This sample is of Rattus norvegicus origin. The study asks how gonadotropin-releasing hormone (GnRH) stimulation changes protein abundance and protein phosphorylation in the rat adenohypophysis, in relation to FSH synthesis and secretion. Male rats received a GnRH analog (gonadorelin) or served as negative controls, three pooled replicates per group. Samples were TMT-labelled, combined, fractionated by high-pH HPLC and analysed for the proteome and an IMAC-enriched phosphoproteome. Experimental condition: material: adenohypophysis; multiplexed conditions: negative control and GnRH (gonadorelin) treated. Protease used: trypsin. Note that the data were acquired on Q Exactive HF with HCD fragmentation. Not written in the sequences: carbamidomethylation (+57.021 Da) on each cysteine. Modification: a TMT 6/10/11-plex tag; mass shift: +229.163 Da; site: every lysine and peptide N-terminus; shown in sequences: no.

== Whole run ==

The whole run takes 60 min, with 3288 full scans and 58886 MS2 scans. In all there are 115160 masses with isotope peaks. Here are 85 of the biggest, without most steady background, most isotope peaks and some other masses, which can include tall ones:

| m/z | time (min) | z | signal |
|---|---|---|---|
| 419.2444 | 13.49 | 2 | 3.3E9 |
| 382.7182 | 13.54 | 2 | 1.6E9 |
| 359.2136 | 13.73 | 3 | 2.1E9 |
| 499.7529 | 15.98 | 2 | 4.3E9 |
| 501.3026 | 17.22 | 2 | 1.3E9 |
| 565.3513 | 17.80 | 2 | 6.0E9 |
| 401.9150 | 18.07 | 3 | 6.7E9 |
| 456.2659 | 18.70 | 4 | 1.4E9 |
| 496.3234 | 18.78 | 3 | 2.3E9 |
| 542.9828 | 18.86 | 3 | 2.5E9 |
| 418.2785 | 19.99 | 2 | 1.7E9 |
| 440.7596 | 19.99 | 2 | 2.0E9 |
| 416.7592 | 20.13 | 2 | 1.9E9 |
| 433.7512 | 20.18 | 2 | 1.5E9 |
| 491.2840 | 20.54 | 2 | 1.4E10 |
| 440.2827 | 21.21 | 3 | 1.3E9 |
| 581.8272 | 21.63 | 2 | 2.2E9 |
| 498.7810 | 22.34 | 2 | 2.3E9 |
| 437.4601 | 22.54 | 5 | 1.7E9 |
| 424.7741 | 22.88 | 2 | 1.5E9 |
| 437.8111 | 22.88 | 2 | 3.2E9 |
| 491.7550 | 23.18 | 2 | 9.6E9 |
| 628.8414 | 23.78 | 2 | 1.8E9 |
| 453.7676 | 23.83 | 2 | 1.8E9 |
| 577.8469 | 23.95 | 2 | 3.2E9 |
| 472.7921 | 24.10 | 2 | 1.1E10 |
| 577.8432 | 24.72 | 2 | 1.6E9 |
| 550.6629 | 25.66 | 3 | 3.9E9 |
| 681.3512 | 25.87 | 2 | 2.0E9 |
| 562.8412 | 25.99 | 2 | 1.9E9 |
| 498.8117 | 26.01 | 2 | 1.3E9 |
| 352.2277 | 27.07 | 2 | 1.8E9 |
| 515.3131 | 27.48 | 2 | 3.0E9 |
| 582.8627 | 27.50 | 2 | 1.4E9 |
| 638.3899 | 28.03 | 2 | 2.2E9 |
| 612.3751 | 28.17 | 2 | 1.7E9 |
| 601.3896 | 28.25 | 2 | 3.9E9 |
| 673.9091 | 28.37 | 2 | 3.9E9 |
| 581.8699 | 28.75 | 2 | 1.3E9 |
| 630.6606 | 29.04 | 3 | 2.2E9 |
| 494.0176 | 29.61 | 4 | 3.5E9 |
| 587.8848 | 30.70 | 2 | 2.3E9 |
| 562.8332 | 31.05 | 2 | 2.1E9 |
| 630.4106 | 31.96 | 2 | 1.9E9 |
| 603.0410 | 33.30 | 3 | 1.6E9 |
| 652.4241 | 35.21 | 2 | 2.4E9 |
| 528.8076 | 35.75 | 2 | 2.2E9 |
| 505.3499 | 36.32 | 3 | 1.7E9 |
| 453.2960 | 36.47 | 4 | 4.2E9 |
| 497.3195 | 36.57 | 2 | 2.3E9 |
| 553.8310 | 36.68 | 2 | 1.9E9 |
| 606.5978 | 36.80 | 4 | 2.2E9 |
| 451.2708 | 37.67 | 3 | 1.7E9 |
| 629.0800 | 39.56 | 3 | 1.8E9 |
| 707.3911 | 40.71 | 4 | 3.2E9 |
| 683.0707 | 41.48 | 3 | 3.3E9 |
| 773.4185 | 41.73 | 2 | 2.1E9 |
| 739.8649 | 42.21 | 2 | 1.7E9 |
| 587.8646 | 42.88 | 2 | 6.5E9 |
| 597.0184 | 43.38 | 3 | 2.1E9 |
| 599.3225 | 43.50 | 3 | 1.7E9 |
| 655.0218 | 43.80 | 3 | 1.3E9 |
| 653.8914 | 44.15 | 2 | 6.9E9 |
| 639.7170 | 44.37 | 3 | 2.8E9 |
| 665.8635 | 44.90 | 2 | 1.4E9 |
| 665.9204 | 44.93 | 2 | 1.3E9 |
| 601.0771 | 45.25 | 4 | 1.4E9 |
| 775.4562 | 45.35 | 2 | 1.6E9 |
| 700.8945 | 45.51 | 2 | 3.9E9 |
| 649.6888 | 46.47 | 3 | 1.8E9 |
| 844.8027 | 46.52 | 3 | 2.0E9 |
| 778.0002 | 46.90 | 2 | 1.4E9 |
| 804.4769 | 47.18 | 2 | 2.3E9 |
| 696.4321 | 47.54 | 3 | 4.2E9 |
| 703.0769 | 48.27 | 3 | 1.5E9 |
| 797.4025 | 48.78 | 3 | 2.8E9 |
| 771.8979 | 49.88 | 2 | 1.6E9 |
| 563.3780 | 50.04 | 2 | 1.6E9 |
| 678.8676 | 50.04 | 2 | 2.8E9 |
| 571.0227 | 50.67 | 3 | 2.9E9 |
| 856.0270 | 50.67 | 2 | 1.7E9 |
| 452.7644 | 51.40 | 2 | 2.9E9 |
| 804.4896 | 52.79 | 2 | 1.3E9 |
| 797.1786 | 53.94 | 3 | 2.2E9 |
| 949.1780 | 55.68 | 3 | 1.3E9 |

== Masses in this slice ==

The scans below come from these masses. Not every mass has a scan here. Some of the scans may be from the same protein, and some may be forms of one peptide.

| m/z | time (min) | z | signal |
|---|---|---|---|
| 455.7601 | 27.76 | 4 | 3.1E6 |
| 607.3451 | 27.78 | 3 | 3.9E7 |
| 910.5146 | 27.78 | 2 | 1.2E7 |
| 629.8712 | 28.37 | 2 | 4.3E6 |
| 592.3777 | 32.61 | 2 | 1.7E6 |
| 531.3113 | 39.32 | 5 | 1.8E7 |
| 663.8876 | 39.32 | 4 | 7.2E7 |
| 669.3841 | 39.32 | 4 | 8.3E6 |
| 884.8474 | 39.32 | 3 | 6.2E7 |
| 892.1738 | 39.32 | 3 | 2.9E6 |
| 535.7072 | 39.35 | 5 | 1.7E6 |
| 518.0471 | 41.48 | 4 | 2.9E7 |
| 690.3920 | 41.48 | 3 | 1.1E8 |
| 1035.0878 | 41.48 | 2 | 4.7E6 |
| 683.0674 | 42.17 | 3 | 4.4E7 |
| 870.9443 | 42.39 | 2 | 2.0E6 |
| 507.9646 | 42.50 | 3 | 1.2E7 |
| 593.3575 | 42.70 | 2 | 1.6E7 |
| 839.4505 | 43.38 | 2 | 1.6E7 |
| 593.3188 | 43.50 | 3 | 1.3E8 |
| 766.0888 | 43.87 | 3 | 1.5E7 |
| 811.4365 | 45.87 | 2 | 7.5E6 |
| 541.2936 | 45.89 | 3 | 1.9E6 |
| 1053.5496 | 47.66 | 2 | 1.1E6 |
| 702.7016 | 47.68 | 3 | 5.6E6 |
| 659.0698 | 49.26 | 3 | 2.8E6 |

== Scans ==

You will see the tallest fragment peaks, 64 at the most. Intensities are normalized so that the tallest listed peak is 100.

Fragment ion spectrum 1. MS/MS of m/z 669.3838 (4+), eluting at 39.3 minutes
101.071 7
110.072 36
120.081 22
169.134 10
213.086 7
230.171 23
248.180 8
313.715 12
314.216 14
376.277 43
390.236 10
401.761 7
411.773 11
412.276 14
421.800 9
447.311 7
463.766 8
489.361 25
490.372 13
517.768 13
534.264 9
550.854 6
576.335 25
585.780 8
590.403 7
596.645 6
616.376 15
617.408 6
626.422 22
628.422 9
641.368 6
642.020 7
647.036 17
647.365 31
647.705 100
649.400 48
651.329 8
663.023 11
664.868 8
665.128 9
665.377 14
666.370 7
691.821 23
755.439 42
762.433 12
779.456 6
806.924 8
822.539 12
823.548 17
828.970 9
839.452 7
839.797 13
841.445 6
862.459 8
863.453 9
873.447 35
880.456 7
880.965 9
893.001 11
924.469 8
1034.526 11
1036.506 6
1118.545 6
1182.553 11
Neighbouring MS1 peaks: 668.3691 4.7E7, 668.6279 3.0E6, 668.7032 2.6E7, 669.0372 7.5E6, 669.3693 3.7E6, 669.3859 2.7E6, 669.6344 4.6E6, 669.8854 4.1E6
Marked peaks: no ion series assigned
Sequences that fit: unknown

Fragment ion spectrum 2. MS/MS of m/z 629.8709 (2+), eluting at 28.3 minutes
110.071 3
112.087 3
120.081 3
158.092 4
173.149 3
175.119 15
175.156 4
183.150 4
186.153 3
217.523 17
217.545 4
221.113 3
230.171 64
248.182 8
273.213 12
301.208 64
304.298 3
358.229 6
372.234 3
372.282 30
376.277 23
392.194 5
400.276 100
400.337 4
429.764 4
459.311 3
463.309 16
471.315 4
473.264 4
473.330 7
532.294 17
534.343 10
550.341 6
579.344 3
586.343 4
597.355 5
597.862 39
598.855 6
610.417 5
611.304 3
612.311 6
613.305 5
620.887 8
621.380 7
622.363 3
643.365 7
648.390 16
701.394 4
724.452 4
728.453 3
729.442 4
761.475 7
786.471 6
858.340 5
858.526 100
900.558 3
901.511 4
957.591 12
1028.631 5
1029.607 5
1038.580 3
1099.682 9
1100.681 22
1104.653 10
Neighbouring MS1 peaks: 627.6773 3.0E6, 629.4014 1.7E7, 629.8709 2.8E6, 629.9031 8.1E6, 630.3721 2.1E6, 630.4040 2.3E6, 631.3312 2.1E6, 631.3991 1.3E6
Marked peaks: 112.09 [immonium R-NH3], 158.09 [y1-NH3], 175.12 [y1], 230.17 [intact tag], 358.23 [b1], 473.26 [b2], 586.34 [b3], 786.47 [b5], 901.51 [y8]
Sequences that fit: {"QDLTVQGIR": "fairly high, 90%"}
Source protein: Leukocyte receptor cluster member 8 (Leng8, A0A8I6GKE0)

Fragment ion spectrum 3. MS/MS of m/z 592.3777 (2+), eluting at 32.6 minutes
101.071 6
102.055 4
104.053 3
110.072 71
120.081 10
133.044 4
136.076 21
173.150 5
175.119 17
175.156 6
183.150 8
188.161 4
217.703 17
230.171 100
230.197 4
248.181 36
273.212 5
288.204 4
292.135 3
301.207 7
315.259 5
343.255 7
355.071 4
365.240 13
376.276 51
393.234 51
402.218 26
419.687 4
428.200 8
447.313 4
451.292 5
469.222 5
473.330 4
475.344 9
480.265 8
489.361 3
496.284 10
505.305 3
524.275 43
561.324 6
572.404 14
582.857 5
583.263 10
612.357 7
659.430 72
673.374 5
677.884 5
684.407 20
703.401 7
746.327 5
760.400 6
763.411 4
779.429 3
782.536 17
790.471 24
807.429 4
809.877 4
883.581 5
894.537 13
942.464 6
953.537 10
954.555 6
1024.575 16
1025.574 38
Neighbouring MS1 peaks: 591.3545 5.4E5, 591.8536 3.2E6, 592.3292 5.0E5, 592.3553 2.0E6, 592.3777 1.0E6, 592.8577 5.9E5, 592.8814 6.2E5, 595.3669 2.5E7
Marked peaks: 230.17 [intact tag], 376.28 [y1], 402.22 [b2], 475.34 [y2], 572.40 [y3], 612.36 [b4], 782.54 [y5], 790.47 [b6-H2O]
Sequences that fit: {"GDPLPVK": "fairly high, 85%"}
Source protein: Ropporin-1-like protein (Ropn1l, A0A0G2K0B7)

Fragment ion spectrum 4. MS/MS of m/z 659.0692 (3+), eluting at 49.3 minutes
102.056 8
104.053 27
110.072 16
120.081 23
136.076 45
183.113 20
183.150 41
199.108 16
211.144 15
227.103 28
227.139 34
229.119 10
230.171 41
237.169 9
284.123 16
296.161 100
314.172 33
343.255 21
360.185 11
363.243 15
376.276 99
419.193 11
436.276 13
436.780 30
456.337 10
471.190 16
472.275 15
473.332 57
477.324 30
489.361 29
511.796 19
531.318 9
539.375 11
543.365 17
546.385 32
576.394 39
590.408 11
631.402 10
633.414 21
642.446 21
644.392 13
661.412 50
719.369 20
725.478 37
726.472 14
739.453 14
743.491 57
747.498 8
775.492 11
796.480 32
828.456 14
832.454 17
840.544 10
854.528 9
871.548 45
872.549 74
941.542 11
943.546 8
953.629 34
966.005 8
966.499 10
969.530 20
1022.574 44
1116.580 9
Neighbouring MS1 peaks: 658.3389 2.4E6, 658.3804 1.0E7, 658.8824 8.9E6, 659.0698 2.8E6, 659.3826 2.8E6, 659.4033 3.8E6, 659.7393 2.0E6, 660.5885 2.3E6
Marked peaks: 102.06 [immonium E], 136.08 [immonium Y], 230.17 [intact tag], 284.12 [int(PEG)], 343.26 [b1], 376.28 [y1], 456.34 [b2], 489.36 [y2], 511.80 [y7++], 543.37 [b3], 576.39 [y3], 642.45 [b4], 725.48 [b5-H2O], 739.45 [y4], 743.49 [b5], 796.48 [y5], 840.54 [b6], 953.63 [b7], 1022.57 [y7]
Sequences that fit: {"LLSVTPIPEGYSIK": "high, 99%"}
Source protein: Adipose-secreted signaling protein (Adissp, Q4KM45)

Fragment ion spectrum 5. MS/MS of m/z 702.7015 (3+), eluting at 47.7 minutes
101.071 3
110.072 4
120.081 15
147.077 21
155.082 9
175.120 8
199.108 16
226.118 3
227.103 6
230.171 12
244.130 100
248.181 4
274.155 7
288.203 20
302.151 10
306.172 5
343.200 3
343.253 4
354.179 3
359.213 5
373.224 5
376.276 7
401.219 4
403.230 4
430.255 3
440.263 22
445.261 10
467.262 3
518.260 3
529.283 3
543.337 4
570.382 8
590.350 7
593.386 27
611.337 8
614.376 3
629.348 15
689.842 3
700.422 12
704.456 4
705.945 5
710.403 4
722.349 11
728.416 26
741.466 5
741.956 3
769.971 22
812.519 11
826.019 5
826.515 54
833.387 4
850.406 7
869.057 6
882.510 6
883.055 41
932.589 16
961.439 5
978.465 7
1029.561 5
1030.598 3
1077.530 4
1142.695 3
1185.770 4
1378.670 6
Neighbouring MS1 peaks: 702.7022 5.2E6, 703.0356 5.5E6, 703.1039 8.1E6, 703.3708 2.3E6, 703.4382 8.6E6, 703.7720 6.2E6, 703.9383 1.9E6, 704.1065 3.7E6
Marked peaks: 101.07 [immonium Q], 120.08 [immonium F], 175.12 [y1], 230.17 [intact tag], 288.20 [y2], 302.15 [int(PGF)], 401.22 [int(VPGF)], 403.23 [y3], 445.26 [b2], 518.26 [y4], 611.34 [b4-H2O], 629.35 [b4], 689.84 [y12++], 700.42 [a5], 710.40 [b5-H2O], 722.35 [y6], 728.42 [b5], 833.39 [y7-NH3], 850.41 [y7], 961.44 [y8-NH3], 978.47 [y8], 1029.56 [b8], 1077.53 [y9], 1378.67 [y12]
Sequences that fit: {"SQPSVPGFVQQGFDDLR": "high, 99%"}
Source protein: Utrophin (Utrn, G3V7L1)

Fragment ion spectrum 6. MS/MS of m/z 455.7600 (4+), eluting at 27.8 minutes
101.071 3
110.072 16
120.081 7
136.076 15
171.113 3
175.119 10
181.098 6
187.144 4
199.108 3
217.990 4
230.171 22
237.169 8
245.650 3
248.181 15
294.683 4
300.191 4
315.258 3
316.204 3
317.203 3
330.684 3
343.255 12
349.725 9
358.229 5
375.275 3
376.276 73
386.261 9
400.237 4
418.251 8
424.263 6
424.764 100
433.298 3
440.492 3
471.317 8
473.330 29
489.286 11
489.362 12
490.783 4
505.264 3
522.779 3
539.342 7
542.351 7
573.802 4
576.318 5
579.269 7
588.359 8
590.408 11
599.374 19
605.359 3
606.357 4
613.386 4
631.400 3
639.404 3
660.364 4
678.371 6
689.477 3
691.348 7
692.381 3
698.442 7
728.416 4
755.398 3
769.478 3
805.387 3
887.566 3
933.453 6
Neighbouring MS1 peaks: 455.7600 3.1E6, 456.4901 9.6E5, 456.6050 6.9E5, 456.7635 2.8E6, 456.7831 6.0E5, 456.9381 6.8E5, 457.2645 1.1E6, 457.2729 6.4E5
Marked peaks: 101.07 [immonium Q], 230.17 [intact tag], 317.20 [b1], 376.28 [y1], 400.24 [b2-H2O], 418.25 [b2], 489.29 [b3], 489.36 [y2], 576.32 [b4], 590.41 [y3], 689.48 [y4], 691.35 [b5], 805.39 [b6], 887.57 [y6], 933.45 [b7]
Sequences that fit: {"STASDNQPTVTIK": "high, 99%"}
Source protein: Endoplasmic reticulum chaperone BiP (Hspa5, P06761)

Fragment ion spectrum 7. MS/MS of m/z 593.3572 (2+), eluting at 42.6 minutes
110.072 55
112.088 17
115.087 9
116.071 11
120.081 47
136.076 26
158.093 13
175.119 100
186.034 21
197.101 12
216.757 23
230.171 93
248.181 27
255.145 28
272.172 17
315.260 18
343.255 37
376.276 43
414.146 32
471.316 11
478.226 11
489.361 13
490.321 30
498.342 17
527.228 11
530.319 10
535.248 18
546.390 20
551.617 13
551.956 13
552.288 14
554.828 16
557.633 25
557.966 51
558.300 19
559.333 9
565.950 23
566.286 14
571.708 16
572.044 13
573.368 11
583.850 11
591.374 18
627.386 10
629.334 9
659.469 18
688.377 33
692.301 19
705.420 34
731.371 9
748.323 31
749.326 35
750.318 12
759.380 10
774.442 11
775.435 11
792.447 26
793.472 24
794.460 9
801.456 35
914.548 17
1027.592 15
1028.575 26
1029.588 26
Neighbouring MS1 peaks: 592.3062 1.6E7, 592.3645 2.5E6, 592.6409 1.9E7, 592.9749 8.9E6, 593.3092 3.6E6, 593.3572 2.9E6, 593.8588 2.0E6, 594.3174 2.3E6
Marked peaks: 112.09 [immonium R-NH3], 158.09 [y1-NH3], 175.12 [y1], 230.17 [intact tag], 255.15 [y2-NH3], 272.17 [y2], 498.34 [y4], 559.33 [b3], 627.39 [y5], 688.38 [b4], 801.46 [b5], 914.55 [b6]
Sequences that fit: {"SLEEIIPR": "high, 98%"}
Source protein: Utrophin (Utrn, G3V7L1)

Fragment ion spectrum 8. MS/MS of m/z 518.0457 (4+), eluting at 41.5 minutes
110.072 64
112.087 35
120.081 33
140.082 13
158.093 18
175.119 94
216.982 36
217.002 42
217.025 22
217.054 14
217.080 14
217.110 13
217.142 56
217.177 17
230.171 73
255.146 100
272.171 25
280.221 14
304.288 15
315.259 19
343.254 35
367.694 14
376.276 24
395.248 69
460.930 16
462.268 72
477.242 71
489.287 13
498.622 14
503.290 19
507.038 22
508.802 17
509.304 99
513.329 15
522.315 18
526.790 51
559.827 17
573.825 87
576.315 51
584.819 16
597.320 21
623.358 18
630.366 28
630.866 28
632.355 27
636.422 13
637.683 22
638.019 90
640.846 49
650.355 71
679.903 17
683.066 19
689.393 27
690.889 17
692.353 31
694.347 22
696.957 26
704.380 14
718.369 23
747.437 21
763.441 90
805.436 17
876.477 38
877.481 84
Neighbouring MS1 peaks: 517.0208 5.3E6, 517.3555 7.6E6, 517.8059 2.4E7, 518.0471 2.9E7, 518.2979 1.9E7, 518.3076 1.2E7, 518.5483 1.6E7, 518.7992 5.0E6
Marked peaks: no ion series assigned
Sequences that fit: no reliable match

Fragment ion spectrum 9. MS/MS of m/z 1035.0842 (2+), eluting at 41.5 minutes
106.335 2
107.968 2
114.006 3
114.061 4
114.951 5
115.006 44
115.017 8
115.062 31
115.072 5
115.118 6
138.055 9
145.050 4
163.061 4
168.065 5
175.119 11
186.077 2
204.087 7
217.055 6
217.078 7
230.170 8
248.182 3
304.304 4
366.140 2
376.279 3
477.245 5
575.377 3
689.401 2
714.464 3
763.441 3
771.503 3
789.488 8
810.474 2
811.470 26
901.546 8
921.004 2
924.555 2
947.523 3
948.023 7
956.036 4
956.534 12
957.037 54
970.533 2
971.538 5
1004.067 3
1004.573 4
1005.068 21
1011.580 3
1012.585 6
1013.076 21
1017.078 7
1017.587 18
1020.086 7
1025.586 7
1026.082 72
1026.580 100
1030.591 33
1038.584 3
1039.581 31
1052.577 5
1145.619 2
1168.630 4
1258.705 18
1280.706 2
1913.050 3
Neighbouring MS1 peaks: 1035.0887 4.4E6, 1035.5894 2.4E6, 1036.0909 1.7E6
Marked peaks: 175.12 [y1], 230.17 [intact tag], 477.25 [y5], 689.40 [y7], 811.47 [b3], 901.55 [y9], 924.56 [b4], 948.02 [b14++], 1012.59 [y10-H2O], 1026.08 [precursor-H2O++], 1026.58 [precursor-NH3++], 1030.59 [y10], 1039.58 [b5], 1145.62 [y11], 1168.63 [b6], 1258.71 [y12]
Sequences that fit: {"KSDIDEIVLVGGSTR and a sodium ion in place of a proton (+21.982 Da), position not fixed by the fragments": "fairly high, 90%"}
Source protein: Endoplasmic reticulum chaperone BiP (Hspa5, P06761)

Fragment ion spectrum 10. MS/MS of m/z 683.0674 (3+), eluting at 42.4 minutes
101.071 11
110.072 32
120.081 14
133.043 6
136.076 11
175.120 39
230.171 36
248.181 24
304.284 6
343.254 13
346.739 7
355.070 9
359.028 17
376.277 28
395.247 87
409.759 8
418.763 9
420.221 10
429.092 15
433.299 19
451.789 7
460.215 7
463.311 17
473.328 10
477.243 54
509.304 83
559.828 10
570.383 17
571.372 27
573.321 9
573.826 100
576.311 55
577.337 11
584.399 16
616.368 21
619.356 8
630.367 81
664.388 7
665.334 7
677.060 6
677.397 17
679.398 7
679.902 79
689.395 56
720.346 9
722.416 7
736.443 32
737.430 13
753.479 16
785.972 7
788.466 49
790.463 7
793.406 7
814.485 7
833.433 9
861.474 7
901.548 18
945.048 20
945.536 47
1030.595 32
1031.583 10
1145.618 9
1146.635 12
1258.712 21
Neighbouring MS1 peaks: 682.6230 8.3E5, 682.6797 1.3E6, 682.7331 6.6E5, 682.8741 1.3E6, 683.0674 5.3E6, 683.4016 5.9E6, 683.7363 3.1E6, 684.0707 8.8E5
Against scan 9, the neutral mass is about 21.97 Da lighter. Recurring here: scan 9's y1, y5, y7, y9, y10, y11 and y12. Moved by the same mass: scan 9's b6 to 1146.64.
Marked peaks: 175.12 [y1], 230.17 [intact tag], 395.25 [b3++], 420.22 [y4], 451.79 [b4++], 460.22 [y5-NH3], 477.24 [y5], 509.30 [b5++], 573.83 [b6++], 576.31 [y6], 630.37 [b7++], 677.06 [precursor-H2O+++], 677.40 [precursor-NH3+++], 679.90 [b8++], 689.40 [y7], 736.44 [b9++], 785.97 [b10++], 788.47 [y8], 814.49 [b11++], 901.55 [y9], 1030.60 [y10], 1145.62 [y11], 1146.64 [b6], 1258.71 [y12]
Sequences that fit: {"KSDIDEIVLVGGSTR": "high, 99%"}
Source protein: Endoplasmic reticulum chaperone BiP (Hspa5, P06761)

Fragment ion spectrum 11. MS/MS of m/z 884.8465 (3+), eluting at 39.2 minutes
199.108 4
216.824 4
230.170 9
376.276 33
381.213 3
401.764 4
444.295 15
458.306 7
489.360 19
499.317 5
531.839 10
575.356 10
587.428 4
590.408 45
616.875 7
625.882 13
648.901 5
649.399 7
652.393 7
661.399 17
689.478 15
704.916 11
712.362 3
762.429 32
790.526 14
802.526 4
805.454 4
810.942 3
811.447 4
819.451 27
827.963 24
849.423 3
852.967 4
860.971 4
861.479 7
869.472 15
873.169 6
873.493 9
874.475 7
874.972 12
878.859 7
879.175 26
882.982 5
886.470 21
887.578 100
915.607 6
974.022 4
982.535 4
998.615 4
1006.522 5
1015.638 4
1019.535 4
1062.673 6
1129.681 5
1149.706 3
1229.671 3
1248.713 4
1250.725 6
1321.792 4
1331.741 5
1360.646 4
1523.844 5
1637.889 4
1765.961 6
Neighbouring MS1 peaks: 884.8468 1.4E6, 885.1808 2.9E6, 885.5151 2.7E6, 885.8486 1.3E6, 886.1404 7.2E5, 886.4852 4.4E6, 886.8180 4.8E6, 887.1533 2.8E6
Relative to scan 6, the neutral mass is about 832.51 Da heavier. The peaks in common include that scan's y1, y2, y3, y4 and y6. Shifted by that mass: scan 6's b1 to 1149.71 (b6 here), b3 to 1321.79 (b8 here), b5 to 1523.84 (b10 here), b6 to 1637.89 (b11 here), b7 to 1765.96 (b12 here).
Marked peaks: 199.11 [int(PT)], 230.17 [intact tag], 376.28 [y1], 401.76 [b3++], 444.30 [y6++], 458.31 [b4++], 489.36 [y2], 499.32 [y7-H2O++], 531.84 [b5++], 575.36 [b6++], 587.43 [b1], 590.41 [y3], 616.88 [b7-H2O++], 625.88 [b7++], 652.39 [b8-H2O++], 661.40 [b8++], 689.48 [y4], 704.92 [b9++], 762.43 [b10++], 790.53 [y5], 802.53 [b3], 810.94 [b11-NH3++], 811.45 [b11-NH3++ isotope], 819.45 [b11++], 869.47 [y14++], 874.48 [b12-H2O++], 874.97 [b12-NH3++], 879.18 [precursor-NH3+++], 887.58 [y6], 915.61 [b4], 974.02 [b14-NH3++], 982.54 [b14++], 998.62 [y7-NH3], 1015.64 [y7], 1062.67 [b5], 1129.68 [y8], 1149.71 [b6], 1321.79 [b8], 1331.74 [y10], 1523.84 [b10], 1637.89 [b11], 1765.96 [b12]
Sequences that fit: {"KSQIFSTASDNQPTVTIK": "high, 99%"}
Source protein: Endoplasmic reticulum chaperone BiP (Hspa5, P06761)

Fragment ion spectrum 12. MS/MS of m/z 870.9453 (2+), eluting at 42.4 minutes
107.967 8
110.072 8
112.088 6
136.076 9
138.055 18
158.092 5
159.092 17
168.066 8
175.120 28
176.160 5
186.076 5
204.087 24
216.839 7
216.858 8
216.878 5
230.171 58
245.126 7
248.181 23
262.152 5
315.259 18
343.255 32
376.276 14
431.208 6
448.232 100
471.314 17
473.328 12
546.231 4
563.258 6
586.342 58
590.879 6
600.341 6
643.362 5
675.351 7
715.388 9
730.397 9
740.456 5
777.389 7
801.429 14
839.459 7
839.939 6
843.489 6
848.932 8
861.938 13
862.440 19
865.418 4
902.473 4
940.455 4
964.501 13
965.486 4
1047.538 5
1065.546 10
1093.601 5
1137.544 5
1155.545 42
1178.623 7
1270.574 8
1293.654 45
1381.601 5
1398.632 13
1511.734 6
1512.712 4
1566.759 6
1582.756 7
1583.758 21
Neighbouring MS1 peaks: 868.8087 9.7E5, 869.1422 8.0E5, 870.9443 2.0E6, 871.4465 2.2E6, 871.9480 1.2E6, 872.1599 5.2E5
Marked peaks: 112.09 [immonium R-NH3], 136.08 [immonium Y], 158.09 [y1-NH3], 159.09 [immonium W], 175.12 [y1], 230.17 [intact tag], 245.13 [y2-NH3], 262.15 [y2], 315.26 [a1], 343.26 [b1], 431.21 [y3-NH3], 448.23 [y3], 471.31 [b2], 546.23 [y4-NH3], 563.26 [y4], 586.34 [b3], 643.36 [b4], 730.40 [b5], 777.39 [y6], 801.43 [b6], 861.94 [precursor-H2O++], 862.44 [precursor-H2O++ isotope], 940.46 [y7], 964.50 [b7], 1047.54 [b8-H2O], 1065.55 [b8], 1137.54 [y10-H2O], 1155.55 [y10], 1178.62 [b9], 1270.57 [y11], 1293.65 [b10], 1381.60 [y12-NH3], 1398.63 [y12], 1566.76 [b12]
Sequences that fit: {"LQDGSAYTIDWSR": "high, 99%"}
Source protein: Leukocyte receptor cluster member 8 (Leng8, A0A8I6GKE0)

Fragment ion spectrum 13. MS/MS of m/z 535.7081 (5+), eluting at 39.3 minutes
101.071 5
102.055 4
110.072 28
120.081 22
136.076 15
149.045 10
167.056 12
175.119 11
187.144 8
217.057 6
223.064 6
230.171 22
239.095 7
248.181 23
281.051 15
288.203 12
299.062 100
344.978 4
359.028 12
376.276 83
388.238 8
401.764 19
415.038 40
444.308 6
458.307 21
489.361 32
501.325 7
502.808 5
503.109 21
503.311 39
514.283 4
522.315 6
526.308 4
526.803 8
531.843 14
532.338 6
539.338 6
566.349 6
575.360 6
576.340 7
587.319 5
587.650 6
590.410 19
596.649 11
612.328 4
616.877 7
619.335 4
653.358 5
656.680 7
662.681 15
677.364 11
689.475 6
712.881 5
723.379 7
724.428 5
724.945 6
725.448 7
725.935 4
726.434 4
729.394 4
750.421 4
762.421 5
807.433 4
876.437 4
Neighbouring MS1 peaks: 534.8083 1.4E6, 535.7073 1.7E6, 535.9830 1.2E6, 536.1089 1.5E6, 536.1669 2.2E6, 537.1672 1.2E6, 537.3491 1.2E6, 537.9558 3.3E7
Marked peaks: no ion series assigned
Sequences that fit: not identified

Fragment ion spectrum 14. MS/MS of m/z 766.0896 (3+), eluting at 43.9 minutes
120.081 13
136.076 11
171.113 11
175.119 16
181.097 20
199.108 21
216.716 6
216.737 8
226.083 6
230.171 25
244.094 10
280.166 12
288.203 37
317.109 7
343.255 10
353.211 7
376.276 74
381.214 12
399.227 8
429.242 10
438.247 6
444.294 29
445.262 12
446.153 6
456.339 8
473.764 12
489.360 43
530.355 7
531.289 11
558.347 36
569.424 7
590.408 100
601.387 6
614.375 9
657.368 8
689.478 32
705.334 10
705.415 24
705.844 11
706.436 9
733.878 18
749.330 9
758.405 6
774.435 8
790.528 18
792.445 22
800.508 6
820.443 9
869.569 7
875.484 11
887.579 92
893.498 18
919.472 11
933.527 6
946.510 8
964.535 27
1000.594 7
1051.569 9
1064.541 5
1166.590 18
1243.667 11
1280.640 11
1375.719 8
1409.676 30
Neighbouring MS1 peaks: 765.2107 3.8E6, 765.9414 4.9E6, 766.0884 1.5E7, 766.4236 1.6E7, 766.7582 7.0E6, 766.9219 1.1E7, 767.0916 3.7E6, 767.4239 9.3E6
Relative to scan 11, the neutral mass is about 356.27 Da lighter. The peaks in common include scan 11's y1, y2, y3, y4, y5, y6 and y6++. Moved by the same mass: scan 11's b12 to 1409.68 (b11 here).
Marked peaks: 120.08 [immonium F], 171.11 [int(PT-CO)], 181.10 [int(PT-H2O)], 199.11 [int(PT)], 230.17 [intact tag], 244.09 [int(NQ[+0.9840])], 317.11 [int(SDN)], 376.28 [y1], 399.23 [int(PTVT)], 444.29 [y6++], 445.26 [b2], 446.15 [int(SDNQ[+0.9840])], 489.36 [y2], 530.36 [a3], 558.35 [b3], 590.41 [y3], 689.48 [y4], 705.42 [b4], 774.44 [b5-H2O], 790.53 [y5], 792.45 [b5], 869.57 [y6-H2O], 875.48 [b6-H2O], 887.58 [y6], 893.50 [b6], 964.54 [b7], 1051.57 [b8], 1166.59 [b9], 1280.64 [b10], 1409.68 [b11]
Sequences that fit: {"SQIFSTASDNQ[+0.9840]PTVTIK": "medium, 75%", "SQIFSTASDN[+0.9840]QPTVTIK": "very low, 25%"}
Same sequence; the site is what is uncertain.
Source protein: Endoplasmic reticulum chaperone BiP (Hspa5, P06761)

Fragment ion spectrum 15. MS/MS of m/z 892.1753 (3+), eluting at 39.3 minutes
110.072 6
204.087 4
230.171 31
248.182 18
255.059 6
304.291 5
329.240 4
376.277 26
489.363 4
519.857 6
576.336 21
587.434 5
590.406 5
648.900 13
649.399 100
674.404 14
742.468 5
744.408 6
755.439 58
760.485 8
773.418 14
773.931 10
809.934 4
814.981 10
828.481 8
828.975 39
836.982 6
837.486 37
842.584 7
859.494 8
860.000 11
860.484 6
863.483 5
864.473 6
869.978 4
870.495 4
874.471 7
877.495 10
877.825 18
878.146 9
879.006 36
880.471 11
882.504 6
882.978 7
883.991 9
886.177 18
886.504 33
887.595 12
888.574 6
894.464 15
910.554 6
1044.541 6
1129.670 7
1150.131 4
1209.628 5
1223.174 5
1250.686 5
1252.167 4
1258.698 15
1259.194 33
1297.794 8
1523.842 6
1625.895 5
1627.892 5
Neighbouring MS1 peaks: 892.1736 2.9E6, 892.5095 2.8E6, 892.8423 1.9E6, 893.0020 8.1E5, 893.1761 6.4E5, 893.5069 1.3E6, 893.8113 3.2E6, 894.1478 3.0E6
Marked peaks: 230.17 [intact tag], 376.28 [y1], 489.36 [y2], 587.43 [b1], 590.41 [y3], 773.42 [b10++], 880.47 [y14++], 886.18 [precursor-H2O+++], 886.50 [precursor-NH3+++], 894.46 [b12++], 1044.54 [y17++], 1129.67 [y8], 1150.13 [b17++]
Sequences that fit: {"KSQIFSTASDNQPTVTIK with a sodium ion in place of a proton (+21.982 Da) (unlocalised)": "low, 40%"}
Source protein: Endoplasmic reticulum chaperone BiP (Hspa5, P06761), if the peptide is right

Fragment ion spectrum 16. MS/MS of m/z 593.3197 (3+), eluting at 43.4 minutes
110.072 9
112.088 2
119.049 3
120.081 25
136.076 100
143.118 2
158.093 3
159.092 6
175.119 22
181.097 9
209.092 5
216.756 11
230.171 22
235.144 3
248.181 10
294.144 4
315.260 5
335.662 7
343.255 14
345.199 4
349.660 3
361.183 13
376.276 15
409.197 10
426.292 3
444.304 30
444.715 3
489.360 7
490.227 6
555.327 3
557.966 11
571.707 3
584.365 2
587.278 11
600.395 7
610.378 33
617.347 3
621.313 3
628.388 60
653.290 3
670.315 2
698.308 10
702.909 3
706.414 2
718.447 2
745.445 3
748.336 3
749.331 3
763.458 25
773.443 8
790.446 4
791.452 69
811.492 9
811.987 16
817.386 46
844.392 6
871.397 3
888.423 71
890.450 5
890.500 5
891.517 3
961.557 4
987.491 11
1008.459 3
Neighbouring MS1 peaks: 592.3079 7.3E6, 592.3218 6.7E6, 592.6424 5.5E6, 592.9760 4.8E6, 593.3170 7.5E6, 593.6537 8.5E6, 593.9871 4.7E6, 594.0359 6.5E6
Marked peaks: 112.09 [immonium R-NH3], 120.08 [immonium F], 136.08 [immonium Y], 158.09 [y1-NH3], 175.12 [y1], 181.10 [y3++], 230.17 [intact tag], 294.14 [y5++], 315.26 [a1], 335.66 [y6++], 343.26 [b1], 361.18 [y3], 409.20 [y7++], 426.29 [b2-H2O], 444.30 [b2], 444.72 [y8++], 490.23 [y4], 587.28 [y5], 600.40 [a4], 610.38 [b4-H2O], 628.39 [b4], 653.29 [y6-NH3], 670.32 [y6], 763.46 [a5], 773.44 [b5-H2O], 791.45 [b5], 817.39 [y7], 871.40 [y8-NH3], 888.42 [y8], 961.56 [b7], 987.49 [y9]
Sequences that fit: {"ITPSYVAFT[-18.0106]PEGER": "fairly high, 90%"}
Source protein: Endoplasmic reticulum chaperone BiP (Hspa5, P06761)

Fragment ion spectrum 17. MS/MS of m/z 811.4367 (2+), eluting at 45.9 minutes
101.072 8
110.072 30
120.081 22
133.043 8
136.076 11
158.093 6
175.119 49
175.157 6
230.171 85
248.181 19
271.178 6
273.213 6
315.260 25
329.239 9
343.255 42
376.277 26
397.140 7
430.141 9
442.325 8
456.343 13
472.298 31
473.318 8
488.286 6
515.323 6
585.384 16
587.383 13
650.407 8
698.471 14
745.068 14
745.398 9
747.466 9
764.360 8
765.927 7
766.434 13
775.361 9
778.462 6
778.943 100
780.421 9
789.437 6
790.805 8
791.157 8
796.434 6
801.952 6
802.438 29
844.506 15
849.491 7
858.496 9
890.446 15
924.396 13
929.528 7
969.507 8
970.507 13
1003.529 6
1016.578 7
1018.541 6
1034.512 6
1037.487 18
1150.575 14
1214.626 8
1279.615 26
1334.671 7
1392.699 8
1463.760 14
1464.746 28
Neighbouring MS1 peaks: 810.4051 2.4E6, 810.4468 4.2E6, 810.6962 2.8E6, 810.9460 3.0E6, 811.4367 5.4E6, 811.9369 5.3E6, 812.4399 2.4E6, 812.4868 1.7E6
Marked peaks: 133.04 [immonium C(cam)], 158.09 [y1-NH3], 175.12 [y1], 230.17 [intact tag], 271.18 [y2-NH3], 315.26 [a1], 343.26 [b1], 472.30 [b2], 585.38 [b3], 698.47 [b4], 802.44 [precursor-H2O++], 858.50 [b5], 924.40 [y8], 929.53 [b6], 1016.58 [b7], 1037.49 [y9], 1150.58 [y10], 1279.62 [y11], 1334.67 [b10]
Sequences that fit: {"IEILCASCSALR": "high, 99%"}
Source protein: Utrophin (Utrn, G3V7L1)

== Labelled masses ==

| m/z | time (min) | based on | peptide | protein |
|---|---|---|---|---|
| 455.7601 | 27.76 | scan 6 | STASDNQPTVTIK | Hspa5 |
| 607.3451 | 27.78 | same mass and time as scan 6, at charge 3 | STASDNQPTVTIK | Hspa5 |
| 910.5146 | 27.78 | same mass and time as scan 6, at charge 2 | STASDNQPTVTIK | Hspa5 |
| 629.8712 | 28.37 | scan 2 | QDLTVQGIR | Leng8 |
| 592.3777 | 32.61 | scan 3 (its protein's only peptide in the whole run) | GDPLPVK | Ropn1l (rests on one peptide) |
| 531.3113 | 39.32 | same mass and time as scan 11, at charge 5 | KSQIFSTASDNQPTVTIK | Hspa5 |
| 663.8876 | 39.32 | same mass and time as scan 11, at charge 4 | KSQIFSTASDNQPTVTIK | Hspa5 |
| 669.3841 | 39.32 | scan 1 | unknown | - |
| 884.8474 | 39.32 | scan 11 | KSQIFSTASDNQPTVTIK | Hspa5 |
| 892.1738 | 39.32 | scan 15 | KSQIFSTASDNQPTVTIK and a sodium ion in place of a proton (+21.982 Da), position not fixed by the fragments (only a guess) | Hspa5, if the peptide is right |
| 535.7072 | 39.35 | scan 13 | unknown | - |
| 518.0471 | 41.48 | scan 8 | unknown | - |
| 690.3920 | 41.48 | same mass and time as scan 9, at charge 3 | KSDIDEIVLVGGSTR, carrying a sodium ion in place of a proton (+21.982 Da) at an undetermined site | Hspa5 |
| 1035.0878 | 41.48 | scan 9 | KSDIDEIVLVGGSTR, carrying a sodium ion in place of a proton (+21.982 Da) at an undetermined site | Hspa5 |
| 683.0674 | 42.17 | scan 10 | KSDIDEIVLVGGSTR | Hspa5 |
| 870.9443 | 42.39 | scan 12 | LQDGSAYTIDWSR | Leng8 |
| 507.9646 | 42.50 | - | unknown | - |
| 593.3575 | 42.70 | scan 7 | SLEEIIPR | Utrn |
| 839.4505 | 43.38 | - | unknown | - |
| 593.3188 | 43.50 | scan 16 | ITPSYVAFT[-18.0106]PEGER | Hspa5 |
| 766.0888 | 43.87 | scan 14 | SQIFSTASDNQ[+0.9840]PTVTIK (site uncertain) | Hspa5 |
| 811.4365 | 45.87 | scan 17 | IEILCASCSALR | Utrn |
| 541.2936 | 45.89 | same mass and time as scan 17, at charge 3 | IEILCASCSALR | Utrn |
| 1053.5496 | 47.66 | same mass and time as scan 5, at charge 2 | SQPSVPGFVQQGFDDLR | Utrn |
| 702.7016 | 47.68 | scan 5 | SQPSVPGFVQQGFDDLR | Utrn |
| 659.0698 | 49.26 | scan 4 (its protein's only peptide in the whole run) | LLSVTPIPEGYSIK | Adissp (rests on one peptide) |

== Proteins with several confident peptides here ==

- Scans 2 and 12: 2 peptides of Leukocyte receptor cluster member 8 (Leng8, A0A8I6GKE0). These scans cover residues 326-338 and 626-634 of its 863 residues.
- Scans 5, 7 and 17: 3 peptides of Utrophin (Utrn, G3V7L1). These scans cover residues 855-883 and 1010-1017 of its 3419 residues.
- Scans 6, 9, 10, 11, 14 and 16: 5 peptides of Endoplasmic reticulum chaperone BiP (Hspa5, P06761). These scans cover residues 61-74, 353-367 and 447-464 of its 654 residues. Scan 15 may belong here too.